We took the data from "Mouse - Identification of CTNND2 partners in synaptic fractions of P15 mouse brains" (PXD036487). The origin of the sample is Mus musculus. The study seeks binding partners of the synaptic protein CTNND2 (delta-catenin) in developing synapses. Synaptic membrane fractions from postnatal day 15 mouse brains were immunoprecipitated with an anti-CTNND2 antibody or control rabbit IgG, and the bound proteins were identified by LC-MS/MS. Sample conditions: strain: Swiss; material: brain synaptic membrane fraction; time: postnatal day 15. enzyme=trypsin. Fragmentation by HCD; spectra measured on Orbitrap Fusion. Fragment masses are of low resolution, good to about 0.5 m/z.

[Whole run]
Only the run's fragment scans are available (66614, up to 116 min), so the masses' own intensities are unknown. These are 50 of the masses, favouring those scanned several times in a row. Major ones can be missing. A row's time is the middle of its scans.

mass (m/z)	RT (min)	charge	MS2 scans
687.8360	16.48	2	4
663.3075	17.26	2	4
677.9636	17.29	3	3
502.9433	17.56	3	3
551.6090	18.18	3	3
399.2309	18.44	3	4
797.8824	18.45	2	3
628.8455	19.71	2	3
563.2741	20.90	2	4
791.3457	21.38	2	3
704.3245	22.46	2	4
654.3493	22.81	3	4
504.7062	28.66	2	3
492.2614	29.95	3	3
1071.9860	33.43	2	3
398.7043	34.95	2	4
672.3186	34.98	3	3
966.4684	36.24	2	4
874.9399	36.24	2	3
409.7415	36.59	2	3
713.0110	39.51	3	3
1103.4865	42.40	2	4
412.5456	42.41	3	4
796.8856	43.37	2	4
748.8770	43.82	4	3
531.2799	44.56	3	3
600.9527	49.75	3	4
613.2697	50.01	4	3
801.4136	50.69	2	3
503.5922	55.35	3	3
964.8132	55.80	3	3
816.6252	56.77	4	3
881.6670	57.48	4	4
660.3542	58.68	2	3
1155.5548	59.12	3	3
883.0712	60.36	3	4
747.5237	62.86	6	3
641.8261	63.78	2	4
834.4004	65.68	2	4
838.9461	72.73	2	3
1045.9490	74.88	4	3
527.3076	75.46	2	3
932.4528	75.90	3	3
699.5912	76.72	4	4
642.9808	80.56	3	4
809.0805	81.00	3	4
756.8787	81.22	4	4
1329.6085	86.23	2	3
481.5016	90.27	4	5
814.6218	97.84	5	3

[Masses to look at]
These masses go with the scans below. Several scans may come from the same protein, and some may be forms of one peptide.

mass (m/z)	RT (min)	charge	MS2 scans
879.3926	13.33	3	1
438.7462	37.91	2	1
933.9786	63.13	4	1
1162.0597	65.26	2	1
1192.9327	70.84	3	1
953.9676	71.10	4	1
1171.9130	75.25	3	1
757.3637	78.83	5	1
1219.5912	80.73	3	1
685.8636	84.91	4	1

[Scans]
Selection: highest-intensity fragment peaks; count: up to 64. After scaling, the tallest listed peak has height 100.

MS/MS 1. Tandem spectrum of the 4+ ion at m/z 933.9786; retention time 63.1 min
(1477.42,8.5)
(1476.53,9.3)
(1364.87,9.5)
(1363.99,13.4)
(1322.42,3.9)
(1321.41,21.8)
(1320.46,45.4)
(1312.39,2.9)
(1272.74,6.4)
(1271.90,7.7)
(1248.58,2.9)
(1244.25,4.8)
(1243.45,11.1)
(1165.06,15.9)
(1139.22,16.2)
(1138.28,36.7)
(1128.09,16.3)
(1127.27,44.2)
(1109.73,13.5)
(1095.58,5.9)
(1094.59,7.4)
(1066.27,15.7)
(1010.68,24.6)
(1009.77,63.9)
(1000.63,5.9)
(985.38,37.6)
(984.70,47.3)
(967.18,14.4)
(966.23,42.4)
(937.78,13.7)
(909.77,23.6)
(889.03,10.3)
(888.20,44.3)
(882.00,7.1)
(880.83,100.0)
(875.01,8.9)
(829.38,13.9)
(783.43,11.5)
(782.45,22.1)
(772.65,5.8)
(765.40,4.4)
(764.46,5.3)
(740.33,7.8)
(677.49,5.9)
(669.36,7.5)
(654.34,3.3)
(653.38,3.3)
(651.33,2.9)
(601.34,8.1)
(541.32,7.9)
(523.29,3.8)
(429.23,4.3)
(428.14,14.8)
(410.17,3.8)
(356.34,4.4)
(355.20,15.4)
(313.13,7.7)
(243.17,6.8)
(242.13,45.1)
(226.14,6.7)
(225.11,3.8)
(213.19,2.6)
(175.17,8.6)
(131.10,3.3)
Best candidate: IQIPDSQPQSPGPLGSLSGVGSSGGLSNRNEDNALKR
Assignment confidence: confident
From: WD repeat-containing protein 81 (Wdr81, Q5ND34)
Marked peaks:
- y27^3+, 880.83
- y20^2+, 1009.77
- y30^3+, 984.70
- y27^2+, 1320.46
- b2, 242.13
- y17^2+, 888.20
- y34^3+, 1127.27
- y19^2+, 966.23
- y23^2+, 1138.28
- y28^3+, 909.77
- b7, 782.45
- y21^2+, 1066.27
- b3, 355.20
- y25^3+, 829.38
- y18^2+, 937.78
- y22^2+, 1109.73
- y28^2+, 1363.99
- b7 M+1, 783.43
- y25^2+, 1243.45
- y30^2+, 1476.53
- y1, 175.17
- y5, 601.34
- y22^3+, 740.33
- y26^2+, 1271.90
- b10, 1094.59
- y14^2+, 772.65
- b7-H2O, 764.46
- b3 M+1, 356.34
- b2-NH3, 225.11
- b6, 654.34
- b12, 1248.58

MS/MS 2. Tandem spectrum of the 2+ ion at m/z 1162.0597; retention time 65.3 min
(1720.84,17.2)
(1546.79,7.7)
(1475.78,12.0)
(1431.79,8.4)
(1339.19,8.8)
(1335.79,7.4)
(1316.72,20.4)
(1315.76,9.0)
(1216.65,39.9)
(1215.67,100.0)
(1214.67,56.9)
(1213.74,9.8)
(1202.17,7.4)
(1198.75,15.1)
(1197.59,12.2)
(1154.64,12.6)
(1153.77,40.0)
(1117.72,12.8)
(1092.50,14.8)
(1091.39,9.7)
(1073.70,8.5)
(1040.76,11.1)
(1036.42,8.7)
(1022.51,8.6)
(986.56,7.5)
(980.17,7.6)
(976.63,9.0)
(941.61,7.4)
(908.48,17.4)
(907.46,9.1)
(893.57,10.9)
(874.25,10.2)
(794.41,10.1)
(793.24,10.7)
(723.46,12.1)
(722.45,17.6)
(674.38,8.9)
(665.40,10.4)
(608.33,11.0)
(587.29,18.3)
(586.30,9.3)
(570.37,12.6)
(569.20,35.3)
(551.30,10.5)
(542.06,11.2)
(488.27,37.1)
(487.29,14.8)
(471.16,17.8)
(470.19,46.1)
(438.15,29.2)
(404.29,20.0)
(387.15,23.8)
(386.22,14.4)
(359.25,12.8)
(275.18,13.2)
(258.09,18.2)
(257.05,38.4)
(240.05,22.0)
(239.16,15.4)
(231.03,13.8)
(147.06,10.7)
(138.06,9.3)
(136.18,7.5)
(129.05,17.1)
Best candidate: QQFTVSSDDTPPLNAGNIYQK
Assignment confidence: confident
From: WD repeat-containing protein 81 (Wdr81, Q5ND34)
Marked peaks:
- y11, 1214.67
- b2, 257.05
- b4-NH3, 488.27
- y3, 438.15
- b3-NH3, 387.15
- b2-NH3, 240.05
- b3, 404.29
- b5-NH3, 587.29
- y6, 722.45
- y1-H2O, 129.05
- b2-H2O, 239.16
- b10-NH3, 1092.50
- b4-H2O, 487.29
- b3-H2O, 386.22
- y2, 275.18
- y10, 1117.72
- y11-NH3, 1197.59
- b8, 893.57
- y7, 793.24
- y1, 147.06
- y4, 551.30
- y5, 665.40
- b10-H2O, 1091.39
- b5-H2O, 586.30
- y8, 907.46
- y12, 1315.76
- b6-NH3, 674.38
- immonium Y, 136.18

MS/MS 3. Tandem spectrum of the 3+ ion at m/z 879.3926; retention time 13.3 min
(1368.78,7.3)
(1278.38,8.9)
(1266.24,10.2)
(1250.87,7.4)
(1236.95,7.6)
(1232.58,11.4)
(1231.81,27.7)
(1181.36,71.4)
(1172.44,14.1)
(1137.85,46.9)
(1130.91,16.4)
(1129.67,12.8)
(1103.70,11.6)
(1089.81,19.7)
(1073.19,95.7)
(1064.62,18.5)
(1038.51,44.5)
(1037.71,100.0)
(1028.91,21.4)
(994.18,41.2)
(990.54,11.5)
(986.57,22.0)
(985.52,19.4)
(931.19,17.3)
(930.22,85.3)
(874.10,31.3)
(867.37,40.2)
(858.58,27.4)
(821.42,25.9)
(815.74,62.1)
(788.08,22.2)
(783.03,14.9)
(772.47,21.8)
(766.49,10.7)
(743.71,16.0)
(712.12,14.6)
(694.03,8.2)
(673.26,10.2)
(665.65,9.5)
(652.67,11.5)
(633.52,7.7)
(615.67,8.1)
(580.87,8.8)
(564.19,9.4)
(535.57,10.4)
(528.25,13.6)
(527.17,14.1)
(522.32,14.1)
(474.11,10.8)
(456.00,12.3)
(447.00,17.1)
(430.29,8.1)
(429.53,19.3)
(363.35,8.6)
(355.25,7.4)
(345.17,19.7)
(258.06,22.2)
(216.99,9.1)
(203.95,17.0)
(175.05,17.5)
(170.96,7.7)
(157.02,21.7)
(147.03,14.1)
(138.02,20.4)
Best candidate: SSTSEASQGEERGGDDGGAPADKNSVK
Assignment confidence: confident
From: WD repeat-containing protein 81 (Wdr81, Q5ND34)
Marked peaks:
- y21^2+, 1037.71
- y22^2+, 1073.19
- y19^2+, 930.22
- y24^2+, 1181.36
- y23^2+, 1137.85
- y20^2+, 994.18
- y25^2+, 1231.81
- y8, 858.58
- y25^3+, 821.42
- b3-H2O, 258.06
- y10, 986.57
- y16^2+, 772.47
- b2-H2O, 157.02
- b4-H2O, 345.17
- b2, 175.05
- y1 or a2, 147.03
- y11^2+, 522.32
- b5-H2O, 474.11
- y6-NH3 or b14-H2O^2+, 673.26
- y26-H2O^2+, 1266.24
- y14^2+, 665.65
- b4, 363.35

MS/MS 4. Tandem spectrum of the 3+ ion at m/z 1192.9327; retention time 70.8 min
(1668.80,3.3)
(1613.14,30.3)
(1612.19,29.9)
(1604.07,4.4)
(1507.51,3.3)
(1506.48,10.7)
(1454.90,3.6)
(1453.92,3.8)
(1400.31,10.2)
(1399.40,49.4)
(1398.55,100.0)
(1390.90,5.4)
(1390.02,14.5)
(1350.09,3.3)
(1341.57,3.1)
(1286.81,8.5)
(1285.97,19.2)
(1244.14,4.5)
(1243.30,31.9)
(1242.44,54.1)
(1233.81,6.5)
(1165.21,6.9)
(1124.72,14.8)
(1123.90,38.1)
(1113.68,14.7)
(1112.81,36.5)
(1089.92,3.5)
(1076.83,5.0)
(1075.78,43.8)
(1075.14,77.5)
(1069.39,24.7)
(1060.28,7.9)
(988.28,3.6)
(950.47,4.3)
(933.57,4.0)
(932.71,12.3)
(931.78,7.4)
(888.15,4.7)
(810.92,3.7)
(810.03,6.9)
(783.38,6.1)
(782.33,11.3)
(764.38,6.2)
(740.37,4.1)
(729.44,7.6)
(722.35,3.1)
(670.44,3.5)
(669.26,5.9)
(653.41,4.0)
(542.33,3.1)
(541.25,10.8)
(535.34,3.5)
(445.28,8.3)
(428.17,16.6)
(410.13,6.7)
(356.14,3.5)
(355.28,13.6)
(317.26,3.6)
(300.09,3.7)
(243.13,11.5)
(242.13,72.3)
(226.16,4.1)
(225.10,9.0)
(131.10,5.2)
Against scan 1, this peptide measures about 156.11 Da lighter. The peaks in common include that scan's b2, b3 and b7. Shifted by that mass, divided by the ion's charge: that scan's y5 to 445.28 (y4 here), y17^2+ to 810.03 (y16^2+ here), y19^2+ to 888.15 (y18^2+ here), y20^2+ to 931.78 (y19^2+ here), y21^2+ to 988.28 (y20^2+ here).
Best candidate: IQIPDSQPQSPGPLGSLSGVGSSGGLSNRNEDNALK
Assignment confidence: probable
From: WD repeat-containing protein 81 (Wdr81, Q5ND34)
Marked peaks:
- y29^2+, 1398.55
- y33^3+, 1075.14
- b2, 242.13
- y26^2+, 1242.44
- b24^2+, 1123.90
- y34^3+, 1112.81
- y33^2+, 1612.19
- y27^2+, 1285.97
- y4-NH3, 428.17
- y29-NH3^2+, 1390.02
- b3, 355.28
- y29^3+, 932.71
- b7, 782.33
- b2-NH3, 225.10
- y4, 445.28
- y22^2+, 1060.28
- y19^2+, 931.78
- y24^2+, 1165.21
- y16^2+, 810.03
- b7-H2O, 764.38
- b7 M+1, 783.38
- y18^2+, 888.15
- y20^2+, 988.28
- b3 M+1, 356.14

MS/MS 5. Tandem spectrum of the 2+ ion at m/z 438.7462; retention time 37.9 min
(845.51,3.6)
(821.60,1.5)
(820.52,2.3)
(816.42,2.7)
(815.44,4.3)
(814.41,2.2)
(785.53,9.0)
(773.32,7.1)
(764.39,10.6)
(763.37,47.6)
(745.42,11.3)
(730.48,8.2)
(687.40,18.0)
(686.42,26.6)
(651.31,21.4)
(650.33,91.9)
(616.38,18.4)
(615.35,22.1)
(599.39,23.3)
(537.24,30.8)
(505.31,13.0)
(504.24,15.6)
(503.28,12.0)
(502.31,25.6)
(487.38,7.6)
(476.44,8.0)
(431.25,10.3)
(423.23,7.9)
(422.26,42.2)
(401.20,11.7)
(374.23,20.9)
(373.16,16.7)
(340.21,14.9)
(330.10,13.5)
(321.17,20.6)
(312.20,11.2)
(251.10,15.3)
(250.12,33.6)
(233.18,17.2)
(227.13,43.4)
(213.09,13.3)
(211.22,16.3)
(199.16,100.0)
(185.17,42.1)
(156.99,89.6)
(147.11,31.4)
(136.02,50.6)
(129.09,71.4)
Best candidate: ILLDTACK
Assignment confidence: confident
From: WD repeat-containing protein 81 (Wdr81, Q5ND34)
Marked peaks:
- a2, 199.16
- y6, 650.33
- y1-H2O, 129.09
- y7, 763.37
- b2, 227.13
- y4, 422.26
- y2, 250.12
- y1, 147.11
- y5, 537.24
- a6, 599.39
- y6 M+1, 651.31
- y3, 321.17
- y2-NH3, 233.18
- b3, 340.21
- y7-H2O, 745.42
- a3, 312.20
- y7 M+1, 764.39
- b7, 730.48
- y4 M+1, 423.23

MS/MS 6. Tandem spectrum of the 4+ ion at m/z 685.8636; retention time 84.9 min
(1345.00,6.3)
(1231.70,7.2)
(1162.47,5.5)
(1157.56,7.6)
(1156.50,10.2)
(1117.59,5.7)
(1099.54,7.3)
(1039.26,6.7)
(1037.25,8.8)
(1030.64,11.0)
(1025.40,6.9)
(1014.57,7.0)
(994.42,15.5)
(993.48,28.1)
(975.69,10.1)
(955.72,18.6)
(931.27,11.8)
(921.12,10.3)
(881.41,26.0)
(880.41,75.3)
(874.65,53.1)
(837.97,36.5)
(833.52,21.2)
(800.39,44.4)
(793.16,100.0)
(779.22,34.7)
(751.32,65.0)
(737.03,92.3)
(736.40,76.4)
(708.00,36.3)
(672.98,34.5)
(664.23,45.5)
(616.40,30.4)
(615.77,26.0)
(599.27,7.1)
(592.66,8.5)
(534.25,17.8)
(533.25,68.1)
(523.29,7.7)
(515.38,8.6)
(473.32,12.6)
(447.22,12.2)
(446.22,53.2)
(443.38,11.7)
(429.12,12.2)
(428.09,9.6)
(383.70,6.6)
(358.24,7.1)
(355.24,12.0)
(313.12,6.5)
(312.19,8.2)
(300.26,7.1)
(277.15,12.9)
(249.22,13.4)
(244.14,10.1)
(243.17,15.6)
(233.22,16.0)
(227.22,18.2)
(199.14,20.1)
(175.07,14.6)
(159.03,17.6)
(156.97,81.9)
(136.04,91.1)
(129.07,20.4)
Best candidate: KIIPNHELVGELAGLYLESMSPSSR
Assignment confidence: confident
From: WD repeat-containing protein 81 (Wdr81, Q5ND34)
Marked peaks:
- b15^2+, 793.16
- immonium Y, 136.04
- b14^2+, 736.40
- y8, 880.41
- y5, 533.25
- y7, 751.32
- y4, 446.22
- b16^2+, 874.65
- y6, 664.23
- b13^2+, 708.00
- y9, 993.48
- y8 M+1, 881.41
- b11^2+, 615.77
- y5 M+1, 534.25
- y9 M+1, 994.42
- y1, 175.07
- b8^2+, 473.32
- y4-NH3, 429.12
- y4 M+1, 447.22
- b3, 355.24
- b17^2+, 931.27
- y10, 1156.50
- y10 M+1, 1157.56
- b19^2+, 1039.26

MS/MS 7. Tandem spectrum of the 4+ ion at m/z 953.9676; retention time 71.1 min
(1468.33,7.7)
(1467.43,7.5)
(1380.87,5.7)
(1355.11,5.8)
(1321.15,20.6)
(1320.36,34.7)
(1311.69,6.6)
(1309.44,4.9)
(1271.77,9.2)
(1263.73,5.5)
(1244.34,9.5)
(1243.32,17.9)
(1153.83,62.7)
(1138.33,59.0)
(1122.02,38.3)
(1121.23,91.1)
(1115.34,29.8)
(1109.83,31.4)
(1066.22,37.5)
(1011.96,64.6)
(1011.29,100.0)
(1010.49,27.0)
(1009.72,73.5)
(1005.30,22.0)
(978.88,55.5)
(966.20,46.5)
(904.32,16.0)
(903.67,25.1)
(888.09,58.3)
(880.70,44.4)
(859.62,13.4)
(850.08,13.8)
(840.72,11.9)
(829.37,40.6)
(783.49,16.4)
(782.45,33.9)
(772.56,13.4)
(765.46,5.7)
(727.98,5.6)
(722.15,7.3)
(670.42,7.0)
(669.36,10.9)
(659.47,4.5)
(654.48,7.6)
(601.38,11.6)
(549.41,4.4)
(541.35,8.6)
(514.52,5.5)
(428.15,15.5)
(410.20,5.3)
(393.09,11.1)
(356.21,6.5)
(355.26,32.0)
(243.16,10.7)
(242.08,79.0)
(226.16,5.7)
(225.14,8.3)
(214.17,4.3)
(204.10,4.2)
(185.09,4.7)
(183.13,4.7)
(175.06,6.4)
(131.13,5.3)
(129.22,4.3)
Compared with scan 1, this peptide measures about 79.96 Da heavier. Shared peaks include that scan's y21^2+, y22^2+, y23^2+, y25^2+, y25^3+, y26^2+, y27^2+ and y27^3+. Moved by the same mass, divided by the ion's charge: scan 1's y34^3+ to 1153.83.
Best candidate: IQIPDSQPQS[Phospho]PGPLGSLSGVGSSGGLSNRNEDNALKR
Assignment confidence: probable
From: WD repeat-containing protein 81 (Wdr81, Q5ND34)
Marked peaks:
- y30^3+ or b20-H2O^2+, 1011.29
- y33^3+ or y34-H3PO4^3+, 1121.23
- b2, 242.08
- y20^2+, 1009.72
- y34^3+, 1153.83
- y23^2+, 1138.33
- y17^2+, 888.09
- y29^3+, 978.88
- y19^2+, 966.20
- y27^3+, 880.70
- y25^3+, 829.37
- y21^2+, 1066.22
- y27^2+, 1320.36
- b7, 782.45
- b3, 355.26
- y22^2+, 1109.83
- y28-H3PO4^3+, 903.67
- y30-H2O^3+, 1005.30
- y25^2+, 1243.32
- b7 M+1, 783.49
- y16^2+, 859.62
- y14^2+, 772.56
- y5, 601.38
- y26^2+, 1271.77
- b2-NH3, 225.14
- b6, 654.48
- y30-H3PO4^2+, 1467.43
- b3 M+1, 356.21
- y1, 175.06
- b7-NH3, 765.46
- a2, 214.17

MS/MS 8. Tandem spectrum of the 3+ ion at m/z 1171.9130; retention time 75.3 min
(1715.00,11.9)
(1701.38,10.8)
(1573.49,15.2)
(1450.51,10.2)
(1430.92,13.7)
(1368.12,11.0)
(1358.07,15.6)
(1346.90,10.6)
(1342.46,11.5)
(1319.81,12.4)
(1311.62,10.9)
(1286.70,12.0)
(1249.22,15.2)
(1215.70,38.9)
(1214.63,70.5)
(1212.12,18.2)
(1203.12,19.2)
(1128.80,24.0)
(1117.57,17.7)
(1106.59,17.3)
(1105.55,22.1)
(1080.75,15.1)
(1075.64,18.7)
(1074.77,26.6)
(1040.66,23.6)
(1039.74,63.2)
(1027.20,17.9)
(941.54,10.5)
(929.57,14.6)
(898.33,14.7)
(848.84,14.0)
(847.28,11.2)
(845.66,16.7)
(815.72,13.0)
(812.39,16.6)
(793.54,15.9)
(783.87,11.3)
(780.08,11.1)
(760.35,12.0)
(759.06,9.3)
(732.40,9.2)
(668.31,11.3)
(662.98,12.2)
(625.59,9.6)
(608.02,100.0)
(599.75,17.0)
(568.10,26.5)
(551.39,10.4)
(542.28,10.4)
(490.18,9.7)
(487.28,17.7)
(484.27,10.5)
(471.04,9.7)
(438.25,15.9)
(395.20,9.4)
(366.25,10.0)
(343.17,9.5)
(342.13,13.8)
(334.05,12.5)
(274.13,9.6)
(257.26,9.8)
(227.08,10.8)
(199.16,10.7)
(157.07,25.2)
Compared with scan 2, this peptide measures about 1190.61 Da heavier. Shared peaks include scan 2's y3, y4, y7, y10 and y11.
Best candidate: LLTSCYVGPTRQQFTVSSDDTPPLNAGNIYQK
Assignment confidence: probable
From: WD repeat-containing protein 81 (Wdr81, Q5ND34)
Marked peaks:
- y11^2+, 608.02
- y11, 1214.63
- y11 M+1, 1215.70
- y10, 1117.57
- y3, 438.25
- y7, 793.54
- b16^2+, 898.33
- y13, 1430.92
- b12, 1319.81
- y25^2+, 1368.12
- b2, 227.08
- a2, 199.16
- b17^2+, 941.54
- y4, 551.39
- y2-H2O, 257.26

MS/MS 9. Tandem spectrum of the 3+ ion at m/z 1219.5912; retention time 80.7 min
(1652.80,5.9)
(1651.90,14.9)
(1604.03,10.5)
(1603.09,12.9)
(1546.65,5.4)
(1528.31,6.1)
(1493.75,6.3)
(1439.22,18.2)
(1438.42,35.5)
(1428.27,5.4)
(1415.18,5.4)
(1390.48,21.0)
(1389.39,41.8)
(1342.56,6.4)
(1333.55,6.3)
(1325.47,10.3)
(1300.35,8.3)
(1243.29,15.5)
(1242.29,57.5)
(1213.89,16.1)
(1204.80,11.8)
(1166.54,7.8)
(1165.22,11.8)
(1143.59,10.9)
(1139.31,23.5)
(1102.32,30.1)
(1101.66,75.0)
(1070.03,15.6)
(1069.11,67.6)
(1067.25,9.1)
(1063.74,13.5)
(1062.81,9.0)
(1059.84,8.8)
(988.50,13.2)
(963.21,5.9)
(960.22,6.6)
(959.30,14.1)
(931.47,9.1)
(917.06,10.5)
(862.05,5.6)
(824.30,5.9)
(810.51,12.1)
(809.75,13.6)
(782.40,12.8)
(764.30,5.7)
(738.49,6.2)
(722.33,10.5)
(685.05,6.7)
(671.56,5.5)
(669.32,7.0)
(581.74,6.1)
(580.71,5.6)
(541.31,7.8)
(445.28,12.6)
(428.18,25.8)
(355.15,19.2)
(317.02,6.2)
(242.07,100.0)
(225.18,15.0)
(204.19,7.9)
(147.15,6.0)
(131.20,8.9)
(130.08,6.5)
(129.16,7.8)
Against scan 4, the neutral mass is about 79.98 Da heavier. Recurring here: scan 4's b3, b7, y4, y16^2+, y19^2+, y22^2+, y24^2+ and y26^2+. Shifted by that mass, divided by the ion's charge: scan 4's y27^2+ to 1325.47, y29^2+ to 1438.42, y33^2+ to 1651.90, y33^3+ to 1101.66, y34^3+ to 1139.31.
Best candidate: IQIPDSQPQS[Phospho]PGPLGSLSGVGSSGGLSNRNEDNALK
Assignment confidence: probable
From: WD repeat-containing protein 81 (Wdr81, Q5ND34)
Marked peaks:
- b2, 242.07
- y33^3+, 1101.66
- y32^3+ or y33-H3PO4^3+, 1069.11
- y26^2+, 1242.29
- y28^2+ or y29-H3PO4^2+, 1389.39
- y29^2+, 1438.42
- y4-NH3, 428.18
- y34^3+, 1139.31
- b3, 355.15
- p-H2O^3+, 1213.89
- b2-NH3, 225.18
- y33^2+, 1651.90
- y8 or y29^3+, 959.30
- y16^2+, 809.75
- y32^2+ or y33-H3PO4^2+, 1603.09
- b7, 782.40
- y4, 445.28
- y24^2+, 1165.22
- b25-H3PO4^2+ or y10-NH3, 1143.59
- y27^2+, 1325.47
- y19^2+, 931.47
- y22^2+, 1059.84
- y1-H2O, 129.16
- y1, 147.15
- b7-H2O, 764.30
- y10^2+, 580.71

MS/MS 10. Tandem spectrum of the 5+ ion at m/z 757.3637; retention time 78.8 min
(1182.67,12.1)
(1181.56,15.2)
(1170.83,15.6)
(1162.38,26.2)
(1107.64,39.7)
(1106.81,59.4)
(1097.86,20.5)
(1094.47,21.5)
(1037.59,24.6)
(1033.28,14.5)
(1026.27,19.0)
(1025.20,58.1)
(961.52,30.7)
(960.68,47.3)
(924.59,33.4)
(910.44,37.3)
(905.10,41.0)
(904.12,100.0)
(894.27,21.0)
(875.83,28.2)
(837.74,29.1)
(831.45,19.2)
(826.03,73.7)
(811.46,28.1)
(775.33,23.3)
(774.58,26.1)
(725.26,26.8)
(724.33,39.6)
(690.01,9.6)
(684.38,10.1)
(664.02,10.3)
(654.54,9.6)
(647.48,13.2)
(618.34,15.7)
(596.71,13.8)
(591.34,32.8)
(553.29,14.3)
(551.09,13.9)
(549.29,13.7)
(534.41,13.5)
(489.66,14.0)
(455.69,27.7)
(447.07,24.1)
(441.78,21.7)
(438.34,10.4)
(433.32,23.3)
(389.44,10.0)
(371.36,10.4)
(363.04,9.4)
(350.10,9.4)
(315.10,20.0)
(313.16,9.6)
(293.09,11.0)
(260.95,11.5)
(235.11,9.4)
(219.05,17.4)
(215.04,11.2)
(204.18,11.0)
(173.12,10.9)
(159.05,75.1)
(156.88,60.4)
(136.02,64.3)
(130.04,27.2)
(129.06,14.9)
Best candidate: SAHGLSGNWLAYWQYEIGVSQQDAHFHFHQIR
Assignment confidence: probable
From: WD repeat-containing protein 81 (Wdr81, Q5ND34)
Marked peaks:
- y15^2+, 904.12
- y13^2+, 826.03
- immonium Y, 136.02
- y18^2+ or y27^3+, 1106.81
- y17^2+, 1025.20
- y16^2+, 960.68
- b8, 724.33
- b9, 910.44
- b9^2+, 455.69
- b11, 1094.47
- y19^2+, 1170.83
- y4 or b6, 553.29
- y10^2+, 654.54

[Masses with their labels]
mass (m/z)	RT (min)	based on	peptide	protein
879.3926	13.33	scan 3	SSTSEASQGEERGGDDGGAPADKNSVK	Wdr81
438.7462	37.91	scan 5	ILLDTACK	Wdr81
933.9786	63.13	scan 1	IQIPDSQPQSPGPLGSLSGVGSSGGLSNRNEDNALKR	Wdr81
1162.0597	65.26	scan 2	QQFTVSSDDTPPLNAGNIYQK	Wdr81
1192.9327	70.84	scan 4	IQIPDSQPQSPGPLGSLSGVGSSGGLSNRNEDNALK	Wdr81
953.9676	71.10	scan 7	IQIPDSQPQS[Phospho]PGPLGSLSGVGSSGGLSNRNEDNALKR	Wdr81
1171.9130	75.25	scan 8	LLTSCYVGPTRQQFTVSSDDTPPLNAGNIYQK	Wdr81
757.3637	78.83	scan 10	SAHGLSGNWLAYWQYEIGVSQQDAHFHFHQIR	Wdr81
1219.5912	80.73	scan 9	IQIPDSQPQS[Phospho]PGPLGSLSGVGSSGGLSNRNEDNALK	Wdr81
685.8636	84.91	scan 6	KIIPNHELVGELAGLYLESMSPSSR	Wdr81

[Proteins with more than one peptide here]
- Scans 1, 2, 3, 4, 5, 6, 7, 8, 9 and 10: 8 peptides of WD repeat-containing protein 81 (Wdr81, Q5ND34). These scans cover residues 1108-1134, 1213-1220, 1245-1276, 1495-1519, 1561-1597 and 1602-1633 of its 1934 residues.